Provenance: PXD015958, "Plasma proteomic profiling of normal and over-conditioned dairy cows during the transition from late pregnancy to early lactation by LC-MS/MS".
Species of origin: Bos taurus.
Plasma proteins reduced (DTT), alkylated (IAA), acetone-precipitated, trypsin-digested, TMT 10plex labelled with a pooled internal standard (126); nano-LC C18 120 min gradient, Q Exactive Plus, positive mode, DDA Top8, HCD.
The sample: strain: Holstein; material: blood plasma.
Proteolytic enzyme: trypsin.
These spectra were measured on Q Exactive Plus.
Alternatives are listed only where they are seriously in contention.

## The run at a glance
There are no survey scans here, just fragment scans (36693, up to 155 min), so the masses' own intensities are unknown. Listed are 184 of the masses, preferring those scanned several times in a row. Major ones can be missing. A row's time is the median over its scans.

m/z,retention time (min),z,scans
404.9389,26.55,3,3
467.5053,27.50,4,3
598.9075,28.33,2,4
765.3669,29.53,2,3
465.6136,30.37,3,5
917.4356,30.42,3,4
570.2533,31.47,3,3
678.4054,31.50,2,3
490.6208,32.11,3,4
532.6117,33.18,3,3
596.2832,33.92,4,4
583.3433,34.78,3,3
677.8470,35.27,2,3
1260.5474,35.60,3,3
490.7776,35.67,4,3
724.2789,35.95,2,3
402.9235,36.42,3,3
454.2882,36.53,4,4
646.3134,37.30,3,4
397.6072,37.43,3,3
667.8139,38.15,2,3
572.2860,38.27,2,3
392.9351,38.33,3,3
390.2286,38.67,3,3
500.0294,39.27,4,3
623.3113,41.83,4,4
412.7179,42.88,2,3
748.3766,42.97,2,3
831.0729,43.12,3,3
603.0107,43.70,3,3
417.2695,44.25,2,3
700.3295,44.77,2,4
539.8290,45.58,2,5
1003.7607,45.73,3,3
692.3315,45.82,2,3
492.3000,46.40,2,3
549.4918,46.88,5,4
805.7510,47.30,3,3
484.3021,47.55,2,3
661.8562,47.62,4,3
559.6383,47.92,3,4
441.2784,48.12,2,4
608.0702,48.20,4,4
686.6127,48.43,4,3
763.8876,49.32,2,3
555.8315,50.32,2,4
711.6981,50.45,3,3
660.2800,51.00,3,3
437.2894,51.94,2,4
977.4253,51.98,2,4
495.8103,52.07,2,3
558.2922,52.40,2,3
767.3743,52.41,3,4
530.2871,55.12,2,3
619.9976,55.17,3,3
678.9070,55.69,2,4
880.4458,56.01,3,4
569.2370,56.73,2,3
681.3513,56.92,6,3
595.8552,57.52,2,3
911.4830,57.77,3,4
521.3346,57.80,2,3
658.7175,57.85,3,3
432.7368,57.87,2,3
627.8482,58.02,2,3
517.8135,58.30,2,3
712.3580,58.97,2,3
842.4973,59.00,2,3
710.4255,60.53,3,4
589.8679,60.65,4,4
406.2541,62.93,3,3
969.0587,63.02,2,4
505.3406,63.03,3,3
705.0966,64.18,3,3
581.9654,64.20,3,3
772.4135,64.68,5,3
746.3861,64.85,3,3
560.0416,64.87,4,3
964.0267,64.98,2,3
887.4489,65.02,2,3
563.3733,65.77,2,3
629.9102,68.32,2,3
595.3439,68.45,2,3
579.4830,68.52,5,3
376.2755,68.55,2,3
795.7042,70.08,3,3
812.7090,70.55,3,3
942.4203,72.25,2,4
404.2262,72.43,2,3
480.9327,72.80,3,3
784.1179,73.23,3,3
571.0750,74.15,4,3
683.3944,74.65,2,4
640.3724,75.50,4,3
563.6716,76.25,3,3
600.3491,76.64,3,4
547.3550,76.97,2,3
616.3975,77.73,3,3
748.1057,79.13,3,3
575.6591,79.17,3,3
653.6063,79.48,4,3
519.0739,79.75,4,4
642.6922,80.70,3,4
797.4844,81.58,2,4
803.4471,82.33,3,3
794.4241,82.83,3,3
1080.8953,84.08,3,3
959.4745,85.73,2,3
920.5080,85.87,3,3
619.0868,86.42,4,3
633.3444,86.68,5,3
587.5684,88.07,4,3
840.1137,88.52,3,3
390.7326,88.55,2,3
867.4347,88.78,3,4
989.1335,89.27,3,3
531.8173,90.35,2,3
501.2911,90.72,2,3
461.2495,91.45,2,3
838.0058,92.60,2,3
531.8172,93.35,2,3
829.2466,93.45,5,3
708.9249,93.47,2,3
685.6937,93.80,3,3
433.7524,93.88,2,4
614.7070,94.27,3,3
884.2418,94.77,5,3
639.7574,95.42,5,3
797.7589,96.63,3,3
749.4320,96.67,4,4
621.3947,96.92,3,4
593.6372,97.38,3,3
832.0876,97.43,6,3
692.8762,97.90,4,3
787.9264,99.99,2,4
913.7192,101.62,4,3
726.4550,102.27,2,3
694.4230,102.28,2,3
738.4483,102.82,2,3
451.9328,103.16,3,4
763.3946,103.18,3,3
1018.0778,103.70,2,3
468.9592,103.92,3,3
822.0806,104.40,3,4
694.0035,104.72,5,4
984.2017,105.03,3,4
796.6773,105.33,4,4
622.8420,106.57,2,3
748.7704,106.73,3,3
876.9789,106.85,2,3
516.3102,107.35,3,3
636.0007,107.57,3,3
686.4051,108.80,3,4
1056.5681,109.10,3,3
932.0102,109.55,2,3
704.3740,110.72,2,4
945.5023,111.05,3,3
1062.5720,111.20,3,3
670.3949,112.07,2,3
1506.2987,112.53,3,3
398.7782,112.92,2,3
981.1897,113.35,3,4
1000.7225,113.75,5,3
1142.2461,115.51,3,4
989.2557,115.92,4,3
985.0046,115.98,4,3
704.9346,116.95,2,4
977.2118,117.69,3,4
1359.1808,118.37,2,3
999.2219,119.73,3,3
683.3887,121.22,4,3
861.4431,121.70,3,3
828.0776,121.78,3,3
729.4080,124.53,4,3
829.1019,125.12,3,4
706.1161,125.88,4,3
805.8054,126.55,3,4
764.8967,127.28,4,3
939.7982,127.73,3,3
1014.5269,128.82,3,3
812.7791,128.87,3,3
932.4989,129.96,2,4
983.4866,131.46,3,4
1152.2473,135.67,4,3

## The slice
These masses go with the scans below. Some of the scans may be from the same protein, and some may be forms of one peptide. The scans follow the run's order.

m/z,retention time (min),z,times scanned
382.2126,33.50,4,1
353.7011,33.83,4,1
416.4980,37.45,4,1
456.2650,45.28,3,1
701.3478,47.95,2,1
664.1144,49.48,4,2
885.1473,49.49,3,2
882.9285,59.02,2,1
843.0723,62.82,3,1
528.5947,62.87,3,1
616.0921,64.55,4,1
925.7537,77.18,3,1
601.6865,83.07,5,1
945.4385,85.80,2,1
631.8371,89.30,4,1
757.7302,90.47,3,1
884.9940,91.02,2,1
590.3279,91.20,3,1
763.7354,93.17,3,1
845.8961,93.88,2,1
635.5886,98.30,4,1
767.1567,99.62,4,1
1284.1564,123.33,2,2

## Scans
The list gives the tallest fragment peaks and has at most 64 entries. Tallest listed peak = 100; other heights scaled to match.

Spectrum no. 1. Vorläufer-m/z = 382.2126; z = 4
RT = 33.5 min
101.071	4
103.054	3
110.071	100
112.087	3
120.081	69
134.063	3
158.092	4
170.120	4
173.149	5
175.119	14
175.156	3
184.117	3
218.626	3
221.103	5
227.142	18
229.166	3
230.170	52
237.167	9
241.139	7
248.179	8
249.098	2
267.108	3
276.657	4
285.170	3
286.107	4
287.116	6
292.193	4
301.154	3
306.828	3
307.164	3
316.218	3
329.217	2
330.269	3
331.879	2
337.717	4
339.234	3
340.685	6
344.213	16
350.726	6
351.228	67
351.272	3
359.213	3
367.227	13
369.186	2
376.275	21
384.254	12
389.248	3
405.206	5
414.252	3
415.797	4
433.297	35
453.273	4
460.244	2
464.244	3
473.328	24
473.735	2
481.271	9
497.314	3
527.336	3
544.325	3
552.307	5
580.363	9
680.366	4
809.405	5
Marked peaks: 376.28 (y1), 433.30 (y2), 580.36 (y3), 359.21 (y4^2), 344.21 (b1), 481.27 (b2), 241.14 (b2^2), 552.31 (b3), 276.66 (b3^2), 680.37 (b4), 340.69 (b4^2), 809.41 (b5), 405.21 (b5^2), 473.74 (b6^2), 464.24 (b2-NH3), 316.22 (a1), 453.27 (a2), 249.10 (internal-EH-H2O), 267.11 (internal-EH), 101.07 (imm Q), 110.07 (imm H), 120.08 (imm F), 230.17 (cleaved tag)
ID: (tmt)-NHAQEHFGK(tmt)
Probability correct: 99%
Protein: Serotransferrin (TF, Q29443)

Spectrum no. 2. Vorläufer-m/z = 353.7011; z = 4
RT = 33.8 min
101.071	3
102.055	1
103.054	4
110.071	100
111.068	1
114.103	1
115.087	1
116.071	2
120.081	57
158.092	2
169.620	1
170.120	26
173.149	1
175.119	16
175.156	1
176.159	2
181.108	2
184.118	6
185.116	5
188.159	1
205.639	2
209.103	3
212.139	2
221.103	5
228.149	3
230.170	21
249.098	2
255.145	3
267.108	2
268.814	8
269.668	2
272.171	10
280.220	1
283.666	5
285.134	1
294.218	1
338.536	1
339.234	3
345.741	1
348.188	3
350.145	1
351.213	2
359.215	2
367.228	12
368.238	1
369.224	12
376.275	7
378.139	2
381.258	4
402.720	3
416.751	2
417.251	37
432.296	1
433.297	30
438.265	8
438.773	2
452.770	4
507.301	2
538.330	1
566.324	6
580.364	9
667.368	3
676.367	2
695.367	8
Compared with scan 1, this peptide measures about 114.05 Da lighter. Recurring here: that scan's y1, y2, y3 and y4^2. Shifted by that mass, divided by the ion's charge: scan 1's b2 to 367.23 (b1 here), b2^2 to 184.12 (b1^2 here), b3 to 438.27 (b2 here), b4 to 566.32 (b3 here), b4^2 to 283.67 (b3^2 here).
Marked peaks: 376.28 (y1), 433.30 (y2), 580.36 (y3), 359.22 (y4^2), 367.23 (b1), 184.12 (b1^2), 438.27 (b2), 566.32 (b3), 283.67 (b3^2), 695.37 (b4), 348.19 (b4^2), 339.23 (a1), 538.33 (a3), 667.37 (a4), 249.10 (internal-EH-H2O), 267.11 (internal-EH), 285.13 (internal-HF), 101.07 (imm Q), 102.06 (imm E), 110.07 (imm H), 120.08 (imm F), 230.17 (cleaved tag)
ID: (tmt)-HAQEHFGK(tmt)
Probability correct: 99%
Protein: Serotransferrin (TF, Q29443)

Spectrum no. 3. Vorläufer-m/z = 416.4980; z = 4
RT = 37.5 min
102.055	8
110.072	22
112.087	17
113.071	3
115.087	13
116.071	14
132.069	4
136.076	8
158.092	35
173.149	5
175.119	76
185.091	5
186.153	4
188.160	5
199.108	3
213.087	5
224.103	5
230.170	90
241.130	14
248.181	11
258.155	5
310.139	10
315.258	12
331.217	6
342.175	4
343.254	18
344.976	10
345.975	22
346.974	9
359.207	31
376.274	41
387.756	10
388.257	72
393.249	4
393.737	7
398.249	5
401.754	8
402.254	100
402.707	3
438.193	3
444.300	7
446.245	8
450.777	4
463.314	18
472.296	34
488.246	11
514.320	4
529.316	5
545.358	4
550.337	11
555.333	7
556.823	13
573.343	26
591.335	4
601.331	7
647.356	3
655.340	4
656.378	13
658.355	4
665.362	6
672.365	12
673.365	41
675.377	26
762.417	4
Marked peaks: 376.27 (y1), 463.31 (y2), 550.34 (y3), 665.36 (y4), 762.42 (y5), 359.21 (b1), 446.25 (b2), 402.25 (b3^2), 450.78 (b4^2), 556.82 (b6^2), 647.36 (y4-H2O), 393.25 (b3-H2O^2), 393.74 (b3-NH3^2), 591.34 (b7-H2O^2), 331.22 (a1), 310.14 (internal-PPD), 102.06 (imm E), 230.17 (cleaved tag)
ID: (tmt)-ESK(tmt)PPDSSK(tmt) isolated at M+1
Probability correct: 99%
Protein: Serotransferrin (TF, Q29443)

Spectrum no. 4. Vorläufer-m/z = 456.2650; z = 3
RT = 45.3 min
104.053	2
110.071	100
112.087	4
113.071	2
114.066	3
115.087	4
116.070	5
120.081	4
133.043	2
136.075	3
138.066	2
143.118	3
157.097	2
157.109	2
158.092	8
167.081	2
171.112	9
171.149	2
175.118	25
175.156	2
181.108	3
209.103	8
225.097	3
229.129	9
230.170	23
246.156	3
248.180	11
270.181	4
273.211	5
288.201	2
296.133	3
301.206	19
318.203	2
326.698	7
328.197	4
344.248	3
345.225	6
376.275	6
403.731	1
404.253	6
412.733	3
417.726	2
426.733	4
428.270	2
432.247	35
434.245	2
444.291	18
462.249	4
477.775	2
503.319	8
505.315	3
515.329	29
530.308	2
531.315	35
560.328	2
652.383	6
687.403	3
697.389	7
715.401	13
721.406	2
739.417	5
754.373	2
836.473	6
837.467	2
Marked peaks: 175.12 (y1), 246.16 (y2), 345.23 (y3), 444.29 (y4), 515.33 (y5), 652.38 (y6), 326.70 (y6^2), 739.42 (y7), 836.47 (y8), 301.21 (b1), 432.25 (b2), 531.32 (b3), 715.40 (b5), 426.73 (b6^2), 462.25 (b7^2), 157.11 (y1-H2O), 158.09 (y1-NH3), 229.13 (y2-NH3), 328.20 (y3-NH3), 721.41 (y7-H2O), 697.39 (b5-H2O), 417.73 (b6-H2O^2), 273.21 (a1), 404.25 (a2), 503.32 (a3), 687.40 (a5), 143.12 (internal-AV-CO), 171.11 (internal-AV), 181.11 (internal-HA-CO), 209.10 (internal-HA), 225.10 (internal-SH), 270.18 (internal-AVV), 296.13 (internal-SHA), 104.05 (imm M), 110.07 (imm H), 112.09 (imm R-NH3), 230.17 (cleaved tag)
ID: (tmt)-AMVPSHAVVAR
Probability correct: 99%
Protein: Serotransferrin (TF, Q29443)

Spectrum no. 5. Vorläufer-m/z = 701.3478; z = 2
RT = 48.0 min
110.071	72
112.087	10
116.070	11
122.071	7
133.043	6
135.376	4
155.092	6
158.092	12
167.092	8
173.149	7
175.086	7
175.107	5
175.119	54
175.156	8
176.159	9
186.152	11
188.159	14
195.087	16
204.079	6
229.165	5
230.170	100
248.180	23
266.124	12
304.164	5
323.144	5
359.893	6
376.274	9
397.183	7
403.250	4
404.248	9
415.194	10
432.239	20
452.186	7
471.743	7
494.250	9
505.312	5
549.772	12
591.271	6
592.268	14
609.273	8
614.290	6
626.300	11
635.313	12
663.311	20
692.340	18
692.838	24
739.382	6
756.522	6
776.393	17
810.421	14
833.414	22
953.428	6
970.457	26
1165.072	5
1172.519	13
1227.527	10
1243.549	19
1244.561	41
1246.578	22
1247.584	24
Marked peaks: 175.12 (y1), 304.16 (y2), 626.30 (y5), 739.38 (y6), 810.42 (y7), 432.24 (b1), 592.27 (b2), 663.31 (b3), 776.39 (b4), 833.41 (b5), 970.46 (b6), 549.77 (b7^2), 614.29 (b8^2), 158.09 (y1-NH3), 415.19 (y3-NH3), 609.27 (y5-NH3), 953.43 (y8-NH3), 404.25 (a1), 635.31 (a3), 692.34 (precursor-H2O^2), 692.84 (precursor-NH3^2), 167.09 (internal-GH-CO), 195.09 (internal-GH), 266.12 (internal-HQ), 323.14 (internal-GHQ), 452.19 (internal-GHQE), 110.07 (imm H), 112.09 (imm R-NH3), 133.04 (imm C(cam)), 230.17 (cleaved tag)
ID: (tmt)-W(ox)C(cam)AIGHQER
Probability correct: 90%
Protein: Serotransferrin (TF, Q29443)

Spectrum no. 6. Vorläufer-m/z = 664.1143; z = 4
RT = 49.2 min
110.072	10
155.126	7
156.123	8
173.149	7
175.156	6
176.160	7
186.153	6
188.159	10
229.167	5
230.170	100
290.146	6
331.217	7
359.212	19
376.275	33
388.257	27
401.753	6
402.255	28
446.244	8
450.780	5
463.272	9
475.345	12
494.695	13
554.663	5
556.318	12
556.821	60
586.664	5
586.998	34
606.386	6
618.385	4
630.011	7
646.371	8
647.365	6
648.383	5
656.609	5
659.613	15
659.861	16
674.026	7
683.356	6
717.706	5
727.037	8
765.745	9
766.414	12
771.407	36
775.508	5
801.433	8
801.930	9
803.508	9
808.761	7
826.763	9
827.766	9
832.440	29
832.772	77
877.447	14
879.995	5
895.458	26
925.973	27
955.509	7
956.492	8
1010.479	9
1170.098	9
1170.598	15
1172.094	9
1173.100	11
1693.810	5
Marked peaks: 376.28 (y1), 475.35 (y2), 606.39 (y3), 766.41 (y4), 895.46 (y5), 1010.48 (y6), 771.41 (y9^2), 877.45 (y11^2), 925.97 (y12^2), 765.75 (y14^3), 359.21 (b1), 446.24 (b2), 803.51 (b3), 402.26 (b3^2), 450.78 (b4^2), 556.82 (b6^2), 880.00 (b10^2), 587.00 (b10^3), 630.01 (b11^3), 683.36 (b12^3), 727.04 (b13^3), 331.22 (a1), 775.51 (a3), 659.61 (precursor-H2O^4), 659.86 (precursor-NH3^4), 230.17 (cleaved tag)
ID: (tmt)-ESK(tmt)PPDSSK(tmt)DEC(cam)MVK(tmt)
Probability correct: 99%
Protein: Serotransferrin (TF, Q29443)

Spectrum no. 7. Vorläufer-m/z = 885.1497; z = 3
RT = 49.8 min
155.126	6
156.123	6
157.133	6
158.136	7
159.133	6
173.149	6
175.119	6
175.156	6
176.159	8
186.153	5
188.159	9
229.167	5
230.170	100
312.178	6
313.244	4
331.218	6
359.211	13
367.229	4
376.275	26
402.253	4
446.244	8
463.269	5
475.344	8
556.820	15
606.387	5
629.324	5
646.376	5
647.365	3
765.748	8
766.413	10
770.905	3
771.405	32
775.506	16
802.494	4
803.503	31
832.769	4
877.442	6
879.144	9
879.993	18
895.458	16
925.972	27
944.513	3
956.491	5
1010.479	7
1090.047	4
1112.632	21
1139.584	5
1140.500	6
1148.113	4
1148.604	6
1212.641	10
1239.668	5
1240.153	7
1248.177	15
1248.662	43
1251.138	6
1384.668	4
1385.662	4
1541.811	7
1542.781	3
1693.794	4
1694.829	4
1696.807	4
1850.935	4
The same neutral mass as scan 6, in a different charge state. Recurring here: that scan's y3, y4, y5, y6, y9^2, y11^2, y12^2 and y14^3.
Marked peaks: 376.28 (y1), 475.34 (y2), 606.39 (y3), 766.41 (y4), 895.46 (y5), 1010.48 (y6), 1541.81 (y9), 771.41 (y9^2), 877.44 (y11^2), 1850.94 (y12), 925.97 (y12^2), 1148.11 (y14^2), 765.75 (y14^3), 359.21 (b1), 446.24 (b2), 803.50 (b3), 402.25 (b3^2), 1112.63 (b6), 556.82 (b6^2), 879.99 (b10^2), 944.51 (b11^2), 1090.05 (b13^2), 1139.58 (b14^2), 331.22 (a1), 775.51 (a3), 879.14 (precursor-H2O^3), 230.17 (cleaved tag)
ID: (tmt)-ESK(tmt)PPDSSK(tmt)DEC(cam)MVK(tmt)
Probability correct: 99%
Protein: Serotransferrin (TF, Q29443)

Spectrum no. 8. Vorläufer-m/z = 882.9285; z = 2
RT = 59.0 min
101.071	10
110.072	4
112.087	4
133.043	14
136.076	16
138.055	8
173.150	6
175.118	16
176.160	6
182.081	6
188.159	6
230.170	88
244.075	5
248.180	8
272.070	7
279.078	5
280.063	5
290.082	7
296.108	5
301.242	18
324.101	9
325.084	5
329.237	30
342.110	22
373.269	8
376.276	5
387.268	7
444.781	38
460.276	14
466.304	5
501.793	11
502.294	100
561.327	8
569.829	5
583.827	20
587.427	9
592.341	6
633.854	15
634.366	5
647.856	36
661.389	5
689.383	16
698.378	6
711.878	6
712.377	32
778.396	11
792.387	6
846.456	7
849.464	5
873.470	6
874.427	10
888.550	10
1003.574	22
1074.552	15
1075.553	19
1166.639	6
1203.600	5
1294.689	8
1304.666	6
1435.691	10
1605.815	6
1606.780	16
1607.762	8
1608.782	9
Marked peaks: 182.08 (y1), 342.11 (y2), 587.43 (b1), 888.55 (b4), 1003.57 (b5), 502.29 (b5^2), 1166.64 (b6), 583.83 (b6^2), 1294.69 (b7), 647.86 (b7^2), 712.38 (b8^2), 792.39 (b9^2), 324.10 (y2-H2O), 874.43 (precursor-NH3^2), 101.07 (imm Q), 133.04 (imm C(cam)), 136.08 (imm Y), 230.17 (cleaved tag)
ID: (tmt)-K(tmt)SVDDYQEC(cam)Y
Probability correct: 99%
Protein: Serotransferrin (TF, Q29443)

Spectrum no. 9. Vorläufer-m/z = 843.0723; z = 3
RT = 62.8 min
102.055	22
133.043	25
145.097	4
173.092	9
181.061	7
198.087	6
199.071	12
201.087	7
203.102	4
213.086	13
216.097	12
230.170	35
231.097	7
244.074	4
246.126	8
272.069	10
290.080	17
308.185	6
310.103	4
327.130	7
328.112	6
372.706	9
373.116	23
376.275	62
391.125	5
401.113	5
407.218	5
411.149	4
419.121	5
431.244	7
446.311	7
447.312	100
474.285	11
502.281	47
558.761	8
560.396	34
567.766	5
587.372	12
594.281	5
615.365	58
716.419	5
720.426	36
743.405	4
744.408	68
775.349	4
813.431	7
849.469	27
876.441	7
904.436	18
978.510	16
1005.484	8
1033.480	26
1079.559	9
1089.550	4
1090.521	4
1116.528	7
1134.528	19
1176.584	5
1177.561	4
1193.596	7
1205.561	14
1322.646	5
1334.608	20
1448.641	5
Marked peaks: 376.28 (y1), 447.31 (y2), 560.40 (y3), 720.43 (y4), 849.47 (y5), 978.51 (y6), 1079.56 (y7), 1193.60 (y8), 1322.65 (y9), 431.24 (b3), 502.28 (b4), 615.37 (b5), 744.41 (b6), 904.44 (b7), 1033.48 (b8), 1134.53 (b9), 1205.56 (b10), 1334.61 (b11), 1448.64 (b12), 1176.58 (y8-NH3), 474.29 (a4), 587.37 (a5), 876.44 (a7), 1005.48 (a8), 145.10 (internal-TA-CO), 173.09 (internal-TA), 198.09 (internal-NT-H2O), 201.09 (internal-AE), 203.10 (internal-ET-CO), 213.09 (internal-ET-H2O), 216.10 (internal-NT), 231.10 (internal-ET), 272.07 (internal-EC(cam)-H2O), 290.08 (internal-EC(cam)), 373.12 (internal-C(cam)ET-H2O), 391.13 (internal-C(cam)ET), 401.11 (internal-EC(cam)E-H2O), 419.12 (internal-EC(cam)E), 102.06 (imm E), 133.04 (imm C(cam)), 230.17 (cleaved tag)
ID: (tmt)-SGGAIEC(cam)ETAENTEEC(cam)IAK(tmt)
Probability correct: 99%
Protein: Serotransferrin (TF, Q29443)

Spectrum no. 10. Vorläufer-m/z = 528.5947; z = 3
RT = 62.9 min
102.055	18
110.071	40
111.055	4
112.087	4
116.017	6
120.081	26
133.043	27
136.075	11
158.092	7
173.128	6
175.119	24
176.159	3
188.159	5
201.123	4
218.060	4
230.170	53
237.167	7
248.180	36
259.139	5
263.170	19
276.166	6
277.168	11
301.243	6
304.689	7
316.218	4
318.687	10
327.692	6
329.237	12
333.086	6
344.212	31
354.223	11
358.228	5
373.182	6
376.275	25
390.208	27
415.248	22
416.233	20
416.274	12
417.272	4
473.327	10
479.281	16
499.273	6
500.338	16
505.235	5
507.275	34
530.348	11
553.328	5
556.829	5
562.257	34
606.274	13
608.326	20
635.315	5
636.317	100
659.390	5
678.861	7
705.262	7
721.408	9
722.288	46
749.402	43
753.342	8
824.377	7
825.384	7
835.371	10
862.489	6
Marked peaks: 175.12 (y1), 276.17 (y2), 390.21 (y3), 505.24 (y4), 562.26 (y5), 722.29 (y6), 835.37 (y7), 344.21 (b1), 507.28 (b2), 636.32 (b3), 749.40 (b4), 862.49 (b5), 158.09 (y1-NH3), 259.14 (y2-NH3), 373.18 (y3-NH3), 705.26 (y6-NH3), 316.22 (a1), 479.28 (a2), 608.33 (a3), 721.41 (a4), 218.06 (internal-C(cam)G), 333.09 (internal-C(cam)GD), 102.06 (imm E), 112.09 (imm R-NH3), 133.04 (imm C(cam)), 136.08 (imm Y), 230.17 (cleaved tag)
ID: (tmt)-NYELLC(cam)GDNTR
Probability correct: 99%
Protein: Serotransferrin (TF, Q29443)

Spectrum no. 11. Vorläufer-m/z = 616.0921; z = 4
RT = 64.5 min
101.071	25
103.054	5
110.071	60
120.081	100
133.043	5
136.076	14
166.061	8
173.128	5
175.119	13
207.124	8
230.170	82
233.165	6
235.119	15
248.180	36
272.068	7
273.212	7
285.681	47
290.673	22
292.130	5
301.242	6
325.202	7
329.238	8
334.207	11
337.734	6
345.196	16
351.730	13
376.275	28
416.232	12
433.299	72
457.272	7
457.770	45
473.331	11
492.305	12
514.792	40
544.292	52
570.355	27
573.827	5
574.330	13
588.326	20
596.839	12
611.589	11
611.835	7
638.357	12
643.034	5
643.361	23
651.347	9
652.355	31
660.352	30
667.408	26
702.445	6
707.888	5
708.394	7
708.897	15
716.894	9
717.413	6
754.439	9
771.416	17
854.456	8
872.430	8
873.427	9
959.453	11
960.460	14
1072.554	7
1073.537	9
Marked peaks: no ion series assigned
ID: no confident match

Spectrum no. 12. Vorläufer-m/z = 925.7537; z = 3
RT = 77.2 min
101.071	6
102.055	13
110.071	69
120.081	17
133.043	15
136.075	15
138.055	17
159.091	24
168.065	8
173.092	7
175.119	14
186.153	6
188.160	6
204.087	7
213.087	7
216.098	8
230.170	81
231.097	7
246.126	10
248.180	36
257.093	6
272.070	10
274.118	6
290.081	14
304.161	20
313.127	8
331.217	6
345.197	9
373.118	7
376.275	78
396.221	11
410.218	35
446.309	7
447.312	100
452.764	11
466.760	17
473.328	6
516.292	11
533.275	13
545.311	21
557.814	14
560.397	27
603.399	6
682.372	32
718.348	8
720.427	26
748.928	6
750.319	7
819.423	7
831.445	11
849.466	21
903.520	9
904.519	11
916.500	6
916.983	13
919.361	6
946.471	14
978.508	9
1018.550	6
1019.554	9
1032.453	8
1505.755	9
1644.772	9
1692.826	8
Against scan 9, this peptide measures about 248.04 Da heavier. Shared peaks include that scan's y1, y2, y3, y4, y5 and y6. Moved by the same mass: scan 9's b4 to 750.32 (b8 here).
Marked peaks: 376.28 (y1), 447.31 (y2), 560.40 (y3), 720.43 (y4), 849.47 (y5), 978.51 (y6), 274.12 (b2), 750.32 (b8), 313.13 (b3-H2O), 246.13 (a2), 102.06 (imm E), 120.08 (imm F), 133.04 (imm C(cam)), 159.09 (imm W), 230.17 (cleaved tag)
ID: WSGFSGGAIEC(cam)ETAENTEEC(cam)IAK(tmt)
Probability correct: 90%
Protein: Serotransferrin (TF, Q29443)

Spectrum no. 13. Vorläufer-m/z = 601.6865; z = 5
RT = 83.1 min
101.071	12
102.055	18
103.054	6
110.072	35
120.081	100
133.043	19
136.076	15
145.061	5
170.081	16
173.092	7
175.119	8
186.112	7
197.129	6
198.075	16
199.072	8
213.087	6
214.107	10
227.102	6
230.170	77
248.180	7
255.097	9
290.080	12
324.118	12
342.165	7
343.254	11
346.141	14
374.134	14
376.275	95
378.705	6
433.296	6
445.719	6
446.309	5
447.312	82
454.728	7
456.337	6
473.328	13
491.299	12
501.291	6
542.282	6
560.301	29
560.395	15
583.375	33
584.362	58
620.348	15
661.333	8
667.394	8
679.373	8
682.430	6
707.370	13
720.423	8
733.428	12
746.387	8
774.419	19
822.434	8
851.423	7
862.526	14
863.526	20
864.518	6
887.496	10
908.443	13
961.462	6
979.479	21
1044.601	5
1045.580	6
Against scan 12, this peptide measures about 229.16 Da heavier. Shared peaks include scan 12's y1, y2, y3 and y4. Moved by the same mass: scan 12's b8 to 979.48.
Marked peaks: 376.28 (y1), 447.31 (y2), 560.40 (y3), 720.42 (y4), 560.30 (b3), 707.37 (b4), 851.42 (b6), 908.44 (b7), 979.48 (b8), 961.46 (b8-H2O), 679.37 (a4), 102.06 (imm E), 120.08 (imm F), 133.04 (imm C(cam)), 230.17 (cleaved tag)
ID: (tmt)-WSGFSGGAIEC(cam)ETAENTEEC(cam)IAK(tmt)
Probability correct: 90%
Protein: Serotransferrin (TF, Q29443)

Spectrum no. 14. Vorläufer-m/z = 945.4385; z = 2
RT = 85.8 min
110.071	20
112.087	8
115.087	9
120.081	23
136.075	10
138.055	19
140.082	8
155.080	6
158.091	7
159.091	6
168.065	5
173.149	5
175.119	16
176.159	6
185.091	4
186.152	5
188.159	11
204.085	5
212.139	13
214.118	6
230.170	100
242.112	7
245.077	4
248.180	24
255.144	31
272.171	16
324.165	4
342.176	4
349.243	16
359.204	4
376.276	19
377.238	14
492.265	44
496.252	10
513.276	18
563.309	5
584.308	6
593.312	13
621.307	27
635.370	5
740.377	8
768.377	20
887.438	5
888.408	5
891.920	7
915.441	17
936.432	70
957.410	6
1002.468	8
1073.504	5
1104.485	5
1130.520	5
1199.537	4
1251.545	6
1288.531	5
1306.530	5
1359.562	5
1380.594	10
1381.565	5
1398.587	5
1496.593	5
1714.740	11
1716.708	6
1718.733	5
Marked peaks: no ion series assigned
ID: not identified

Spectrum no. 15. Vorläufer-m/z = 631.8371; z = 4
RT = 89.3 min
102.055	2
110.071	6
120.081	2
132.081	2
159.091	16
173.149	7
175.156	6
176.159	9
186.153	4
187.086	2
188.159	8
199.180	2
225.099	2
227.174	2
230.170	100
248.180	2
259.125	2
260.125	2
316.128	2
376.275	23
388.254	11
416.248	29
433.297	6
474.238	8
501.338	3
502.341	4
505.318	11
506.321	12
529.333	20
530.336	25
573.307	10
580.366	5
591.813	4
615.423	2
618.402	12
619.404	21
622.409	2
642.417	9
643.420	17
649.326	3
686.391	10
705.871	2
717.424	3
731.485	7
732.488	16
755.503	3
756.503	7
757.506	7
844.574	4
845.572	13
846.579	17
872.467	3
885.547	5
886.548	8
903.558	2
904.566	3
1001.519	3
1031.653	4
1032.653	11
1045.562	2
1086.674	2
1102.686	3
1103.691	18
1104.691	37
Relative to scan 1, the neutral mass is about 998.50 Da heavier. Shared peaks include scan 1's y1, y2 and y3.
Marked peaks: 376.28 (y1), 433.30 (y2), 580.37 (y3), 717.42 (y4), 1045.56 (y7), 591.81 (y8^2), 649.33 (y9^2), 705.87 (y10^2), 474.24 (b2), 573.31 (b3), 686.39 (b4), 872.47 (b5), 1001.52 (b6), 102.06 (imm E), 110.07 (imm H), 120.08 (imm F), 159.09 (imm W), 230.17 (cleaved tag)
ID: (tmt)-EDVIWELLN(deam)HAQEHFGK(tmt)
Probability correct: 98%
Protein: Serotransferrin (TF, Q29443)

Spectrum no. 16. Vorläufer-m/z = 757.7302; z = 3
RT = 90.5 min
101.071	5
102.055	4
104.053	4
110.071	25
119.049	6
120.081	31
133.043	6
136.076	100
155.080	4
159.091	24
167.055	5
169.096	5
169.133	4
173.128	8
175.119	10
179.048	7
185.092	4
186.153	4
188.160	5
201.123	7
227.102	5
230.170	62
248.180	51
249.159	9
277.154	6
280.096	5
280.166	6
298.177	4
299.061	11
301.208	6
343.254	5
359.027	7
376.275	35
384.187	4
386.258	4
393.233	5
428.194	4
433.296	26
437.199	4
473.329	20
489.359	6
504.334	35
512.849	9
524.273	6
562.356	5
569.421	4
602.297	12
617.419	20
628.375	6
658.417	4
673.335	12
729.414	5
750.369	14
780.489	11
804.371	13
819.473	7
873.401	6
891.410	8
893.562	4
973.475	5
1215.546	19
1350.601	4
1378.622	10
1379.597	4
Marked peaks: 376.28 (y1), 433.30 (y2), 504.33 (y3), 617.42 (y4), 780.49 (y5), 893.56 (y6), 602.30 (b4), 673.34 (b5), 804.37 (b6), 891.41 (b7), 1215.55 (b11), 1378.62 (b12), 873.40 (b7-H2O), 173.13 (internal-SL-CO), 201.12 (internal-SL), 249.16 (internal-YL-CO), 277.15 (internal-YL), 102.06 (imm E), 104.05 (imm M), 136.08 (imm Y), 230.17 (cleaved tag)
ID: (tmt)-GEADAMSLD(-h2o)GGYLYIAGK(tmt)
Probability correct: 65%
Also possible: (tmt)-GEADAMS(-h2o)LDGGYLYIAGK(tmt) [15%]
Same sequence; the site is what is uncertain.
Protein: Serotransferrin (TF, Q29443)

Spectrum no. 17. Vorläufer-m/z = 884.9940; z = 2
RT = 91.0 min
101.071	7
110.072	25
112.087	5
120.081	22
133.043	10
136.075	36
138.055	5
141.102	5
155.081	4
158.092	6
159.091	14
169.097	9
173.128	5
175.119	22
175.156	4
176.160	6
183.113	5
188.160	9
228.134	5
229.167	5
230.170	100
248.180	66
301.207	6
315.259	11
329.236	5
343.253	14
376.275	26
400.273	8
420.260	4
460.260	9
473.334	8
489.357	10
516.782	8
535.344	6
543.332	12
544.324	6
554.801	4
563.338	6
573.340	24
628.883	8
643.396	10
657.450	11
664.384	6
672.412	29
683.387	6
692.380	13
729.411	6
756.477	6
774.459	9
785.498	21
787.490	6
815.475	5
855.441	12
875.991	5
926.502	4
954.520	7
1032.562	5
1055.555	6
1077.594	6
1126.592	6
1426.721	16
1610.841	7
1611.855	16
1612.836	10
Marked peaks: 175.12 (y1), 643.40 (y5), 815.48 (y7), 1077.59 (y9), 1426.72 (y12), 343.25 (b1), 400.27 (b2), 563.34 (b3), 692.38 (b4), 855.44 (b5), 954.52 (b6), 1055.56 (b7), 1126.59 (b8), 158.09 (y1-NH3), 315.26 (a1), 535.34 (a3), 664.38 (a4), 875.99 (precursor-H2O^2), 101.07 (imm Q), 112.09 (imm R-NH3), 136.08 (imm Y), 230.17 (cleaved tag)
ID: (tmt)-LGYEYVTALQNLR
Probability correct: 99%
Protein: Serotransferrin (TF, Q29443)

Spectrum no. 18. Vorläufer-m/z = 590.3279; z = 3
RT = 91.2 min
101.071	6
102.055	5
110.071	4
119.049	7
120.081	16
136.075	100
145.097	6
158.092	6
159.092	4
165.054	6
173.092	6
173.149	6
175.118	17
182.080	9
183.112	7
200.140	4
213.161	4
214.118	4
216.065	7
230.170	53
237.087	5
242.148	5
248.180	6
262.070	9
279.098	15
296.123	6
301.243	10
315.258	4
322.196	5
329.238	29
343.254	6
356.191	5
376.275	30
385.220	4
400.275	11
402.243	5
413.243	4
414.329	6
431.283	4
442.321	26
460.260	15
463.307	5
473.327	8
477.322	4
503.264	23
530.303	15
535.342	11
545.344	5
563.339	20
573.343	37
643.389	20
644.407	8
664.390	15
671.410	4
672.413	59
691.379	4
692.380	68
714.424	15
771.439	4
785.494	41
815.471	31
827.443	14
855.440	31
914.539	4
Same neutral mass as scan 17, at another charge and at about the same time. Shared peaks include that scan's b1, b2, b3, b4, b5, y1, y5 and y7.
Marked peaks: 175.12 (y1), 402.24 (y3), 530.30 (y4), 643.39 (y5), 322.20 (y5^2), 714.42 (y6), 815.47 (y7), 914.54 (y8), 343.25 (b1), 400.28 (b2), 563.34 (b3), 692.38 (b4), 855.44 (b5), 158.09 (y1-NH3), 385.22 (y3-NH3), 315.26 (a1), 535.34 (a3), 664.39 (a4), 827.44 (a5), 145.10 (internal-TA-CO), 173.09 (internal-TA), 242.15 (internal-LQ), 356.19 (internal-LQN), 101.07 (imm Q), 102.06 (imm E), 136.08 (imm Y), 230.17 (cleaved tag)
ID: (tmt)-LGYEYVTALQNLR
Probability correct: 90%
Protein: Serotransferrin (TF, Q29443)

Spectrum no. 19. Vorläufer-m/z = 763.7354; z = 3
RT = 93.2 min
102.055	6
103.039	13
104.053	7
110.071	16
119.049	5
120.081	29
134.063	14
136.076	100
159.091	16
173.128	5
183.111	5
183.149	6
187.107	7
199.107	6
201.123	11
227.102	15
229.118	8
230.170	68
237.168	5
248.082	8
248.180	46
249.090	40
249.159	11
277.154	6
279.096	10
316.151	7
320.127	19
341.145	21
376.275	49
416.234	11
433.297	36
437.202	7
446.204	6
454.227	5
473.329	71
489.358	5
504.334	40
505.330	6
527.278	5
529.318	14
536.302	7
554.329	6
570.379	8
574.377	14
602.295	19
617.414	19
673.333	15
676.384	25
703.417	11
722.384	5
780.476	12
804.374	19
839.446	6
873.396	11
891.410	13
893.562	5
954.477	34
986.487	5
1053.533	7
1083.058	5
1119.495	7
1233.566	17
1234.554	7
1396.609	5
Marked peaks: 376.28 (y1), 433.30 (y2), 504.33 (y3), 617.41 (y4), 780.48 (y5), 893.56 (y6), 416.23 (b2), 602.30 (b4), 673.33 (b5), 804.37 (b6), 891.41 (b7), 1233.57 (b11), 1396.61 (b12), 873.40 (b7-H2O), 986.49 (b8-H2O), 316.15 (internal-SLD), 102.06 (imm E), 104.05 (imm M), 136.08 (imm Y), 230.17 (cleaved tag)
ID: (tmt)-GEADAMSLDGGYLYIAGK(tmt)
Probability correct: 99%
Protein: Serotransferrin (TF, Q29443)

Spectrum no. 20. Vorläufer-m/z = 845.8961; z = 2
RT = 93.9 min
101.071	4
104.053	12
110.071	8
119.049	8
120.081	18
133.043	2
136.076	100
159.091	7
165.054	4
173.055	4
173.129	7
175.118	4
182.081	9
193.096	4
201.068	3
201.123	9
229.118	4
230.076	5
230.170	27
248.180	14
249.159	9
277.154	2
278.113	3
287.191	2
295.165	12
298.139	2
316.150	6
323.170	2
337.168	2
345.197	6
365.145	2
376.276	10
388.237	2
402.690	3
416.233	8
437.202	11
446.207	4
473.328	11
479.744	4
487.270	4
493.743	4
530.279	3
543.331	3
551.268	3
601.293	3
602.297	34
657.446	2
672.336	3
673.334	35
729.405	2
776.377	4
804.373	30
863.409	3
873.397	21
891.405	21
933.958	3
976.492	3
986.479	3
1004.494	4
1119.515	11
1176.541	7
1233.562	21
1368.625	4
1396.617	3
Compared with scan 19, the neutral mass is about 598.41 Da lighter. The peaks in common include that scan's b2, b4, b5, b6, b7, b11 and b12.
Marked peaks: 182.08 (y1), 295.17 (y2), 287.19 (b1), 416.23 (b2), 487.27 (b3), 602.30 (b4), 673.33 (b5), 804.37 (b6), 891.41 (b7), 1004.49 (b8), 1119.52 (b9), 1176.54 (b10), 1233.56 (b11), 1396.62 (b12), 277.15 (y2-H2O), 873.40 (b7-H2O), 986.48 (b8-H2O), 388.24 (a2), 776.38 (a6), 863.41 (a7), 976.49 (a8), 1368.63 (a12), 173.06 (internal-DG), 173.13 (internal-SL-CO), 201.12 (internal-SL), 229.12 (internal-LD), 230.08 (internal-DGG), 278.11 (internal-GGY), 298.14 (internal-SLD-H2O), 316.15 (internal-SLD), 104.05 (imm M), 136.08 (imm Y), 230.17 (cleaved tag)
ID: (tmt)-GEADAMSLDGGYLY
Probability correct: 99%
Protein: Serotransferrin (TF, Q29443)

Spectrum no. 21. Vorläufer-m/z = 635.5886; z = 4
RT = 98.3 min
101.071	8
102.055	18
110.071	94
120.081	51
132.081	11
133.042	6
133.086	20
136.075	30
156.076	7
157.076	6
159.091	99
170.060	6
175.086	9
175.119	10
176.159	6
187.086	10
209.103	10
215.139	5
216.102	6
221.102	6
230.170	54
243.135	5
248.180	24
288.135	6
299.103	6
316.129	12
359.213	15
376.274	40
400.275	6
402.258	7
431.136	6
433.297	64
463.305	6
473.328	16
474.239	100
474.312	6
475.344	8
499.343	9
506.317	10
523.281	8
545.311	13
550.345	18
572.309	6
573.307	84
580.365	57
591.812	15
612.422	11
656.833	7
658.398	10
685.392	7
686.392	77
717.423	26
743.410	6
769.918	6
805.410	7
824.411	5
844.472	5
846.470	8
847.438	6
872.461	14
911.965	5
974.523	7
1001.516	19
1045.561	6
Relative to scan 15, the neutral mass is about 15.01 Da heavier. Recurring here: that scan's b4, b5, b6, y1, y2, y3, y4 and y7. Moved by the same mass, divided by the ion's charge: scan 15's y9^2 to 656.83.
Marked peaks: 376.27 (y1), 433.30 (y2), 580.37 (y3), 717.42 (y4), 846.47 (y5), 974.52 (y6), 1045.56 (y7), 523.28 (y7^2), 656.83 (y9^2), 769.92 (y11^2), 359.21 (b1), 474.24 (b2), 573.31 (b3), 686.39 (b4), 872.46 (b5), 1001.52 (b6), 847.44 (b12^2), 911.97 (b13^2), 545.31 (a3), 658.40 (a4), 844.47 (a5), 215.14 (internal-EL-CO), 243.14 (internal-EL), 288.14 (internal-WE-CO), 316.13 (internal-WE), 101.07 (imm Q), 102.06 (imm E), 110.07 (imm H), 120.08 (imm F), 159.09 (imm W), 230.17 (cleaved tag)
ID: (tmt)-EDVIWELLNH(ox)AQEHFGK(tmt)
Probability correct: 55%
Protein: Serotransferrin (TF, Q29443), if the peptide is right

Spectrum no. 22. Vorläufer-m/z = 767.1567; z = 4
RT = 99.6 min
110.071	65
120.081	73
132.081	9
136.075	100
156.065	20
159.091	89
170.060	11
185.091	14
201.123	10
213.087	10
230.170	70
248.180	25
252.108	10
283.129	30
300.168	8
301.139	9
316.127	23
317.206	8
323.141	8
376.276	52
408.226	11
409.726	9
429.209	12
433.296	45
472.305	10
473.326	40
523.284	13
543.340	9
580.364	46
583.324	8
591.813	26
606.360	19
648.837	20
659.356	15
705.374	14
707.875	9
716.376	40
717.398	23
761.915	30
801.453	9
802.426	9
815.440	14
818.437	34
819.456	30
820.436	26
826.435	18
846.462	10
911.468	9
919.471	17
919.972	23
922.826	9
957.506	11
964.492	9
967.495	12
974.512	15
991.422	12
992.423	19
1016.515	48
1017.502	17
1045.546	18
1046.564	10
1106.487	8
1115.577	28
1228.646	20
Against scan 1, this peptide measures about 1539.78 Da heavier. The peaks in common include scan 1's y1, y2 and y3. Moved by the same mass, divided by the ion's charge: scan 1's b3^2 to 1046.56 (b16^2 here).
Marked peaks: 376.28 (y1), 433.30 (y2), 580.36 (y3), 846.46 (y5), 974.51 (y6), 1045.55 (y7), 523.28 (y7^2), 591.81 (y8^2), 648.84 (y9^2), 705.37 (y10^2), 761.92 (y11^2), 826.44 (y12^2), 919.47 (y13^2), 1016.52 (b7), 1115.58 (b8), 1228.65 (b9), 707.88 (b10^2), 1046.56 (b16^2), 957.51 (y6-NH3), 967.50 (y14-NH3^2), 820.44 (b12-NH3^2), 252.11 (internal-NH), 300.17 (internal-IW), 316.13 (internal-WE), 429.21 (internal-IWE), 110.07 (imm H), 120.08 (imm F), 159.09 (imm W), 230.17 (cleaved tag), 919.97 (y13^2+i)
ID: (tmt)-TVGGK(succ)EDVIWELLNHAQEHFGK(tmt)
Probability correct: 90%
Protein: Serotransferrin (TF, Q29443)

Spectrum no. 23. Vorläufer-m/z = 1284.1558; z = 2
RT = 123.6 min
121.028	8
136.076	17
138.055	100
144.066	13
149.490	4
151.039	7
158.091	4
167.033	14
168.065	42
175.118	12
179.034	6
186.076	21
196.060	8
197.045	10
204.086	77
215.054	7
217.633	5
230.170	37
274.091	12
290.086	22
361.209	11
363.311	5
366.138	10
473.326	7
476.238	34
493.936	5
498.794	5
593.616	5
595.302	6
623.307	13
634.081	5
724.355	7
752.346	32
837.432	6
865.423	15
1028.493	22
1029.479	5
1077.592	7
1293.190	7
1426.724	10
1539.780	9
Relative to scan 17, this peptide measures about 798.32 Da heavier. Shared peaks include scan 17's y1, y9 and y12.
Marked peaks: 175.12 (y1), 1077.59 (y9), 1426.72 (y12), 361.21 (b1), 476.24 (b2), 623.31 (b3), 752.35 (b4), 865.42 (b5), 1028.49 (b6), 158.09 (y1-NH3), 595.30 (a3), 724.36 (a4), 837.43 (a5), 136.08 (imm Y), 230.17 (cleaved tag)
ID: (tmt)-MDFELYLGYEYVTALQNLR
Probability correct: 99%
Protein: Serotransferrin (TF, Q29443)

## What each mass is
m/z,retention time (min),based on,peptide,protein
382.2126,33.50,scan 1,(tmt)-NHAQEHFGK(tmt),TF
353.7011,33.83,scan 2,(tmt)-HAQEHFGK(tmt),TF
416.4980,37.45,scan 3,(tmt)-ESK(tmt)PPDSSK(tmt) isolated at M+1,TF
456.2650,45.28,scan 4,(tmt)-AMVPSHAVVAR,TF
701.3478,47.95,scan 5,(tmt)-W(ox)C(cam)AIGHQER,TF
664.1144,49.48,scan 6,(tmt)-ESK(tmt)PPDSSK(tmt)DEC(cam)MVK(tmt),TF
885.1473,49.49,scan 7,(tmt)-ESK(tmt)PPDSSK(tmt)DEC(cam)MVK(tmt),TF
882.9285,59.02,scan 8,(tmt)-K(tmt)SVDDYQEC(cam)Y,TF
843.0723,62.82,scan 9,(tmt)-SGGAIEC(cam)ETAENTEEC(cam)IAK(tmt),TF
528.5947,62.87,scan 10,(tmt)-NYELLC(cam)GDNTR,TF
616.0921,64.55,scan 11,unassigned,-
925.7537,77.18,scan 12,WSGFSGGAIEC(cam)ETAENTEEC(cam)IAK(tmt),TF
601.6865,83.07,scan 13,(tmt)-WSGFSGGAIEC(cam)ETAENTEEC(cam)IAK(tmt),TF
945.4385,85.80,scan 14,unassigned,-
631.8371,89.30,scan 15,(tmt)-EDVIWELLN(deam)HAQEHFGK(tmt),TF
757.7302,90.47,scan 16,(tmt)-GEADAMSLD(-h2o)GGYLYIAGK(tmt) (site uncertain),TF
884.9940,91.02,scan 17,(tmt)-LGYEYVTALQNLR,TF
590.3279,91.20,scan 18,(tmt)-LGYEYVTALQNLR,TF
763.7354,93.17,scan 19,(tmt)-GEADAMSLDGGYLYIAGK(tmt),TF
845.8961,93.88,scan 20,(tmt)-GEADAMSLDGGYLY,TF
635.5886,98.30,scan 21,(tmt)-EDVIWELLNH(ox)AQEHFGK(tmt) (uncertain),"TF, if the peptide is right"
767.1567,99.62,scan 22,(tmt)-TVGGK(succ)EDVIWELLNHAQEHFGK(tmt),TF
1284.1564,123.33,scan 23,(tmt)-MDFELYLGYEYVTALQNLR,TF

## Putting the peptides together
- Scans 1, 2, 3, 4, 5, 6, 7, 8, 9, 10, 12, 13, 15, 16, 17, 18, 19, 20, 22 and 23: 16 peptides of Serotransferrin (TF, Q29443). These scans cover residues 245-265, 267-299, 332-374, 380-402 and 406-423 of its 704 residues. Scan 21 may belong here too.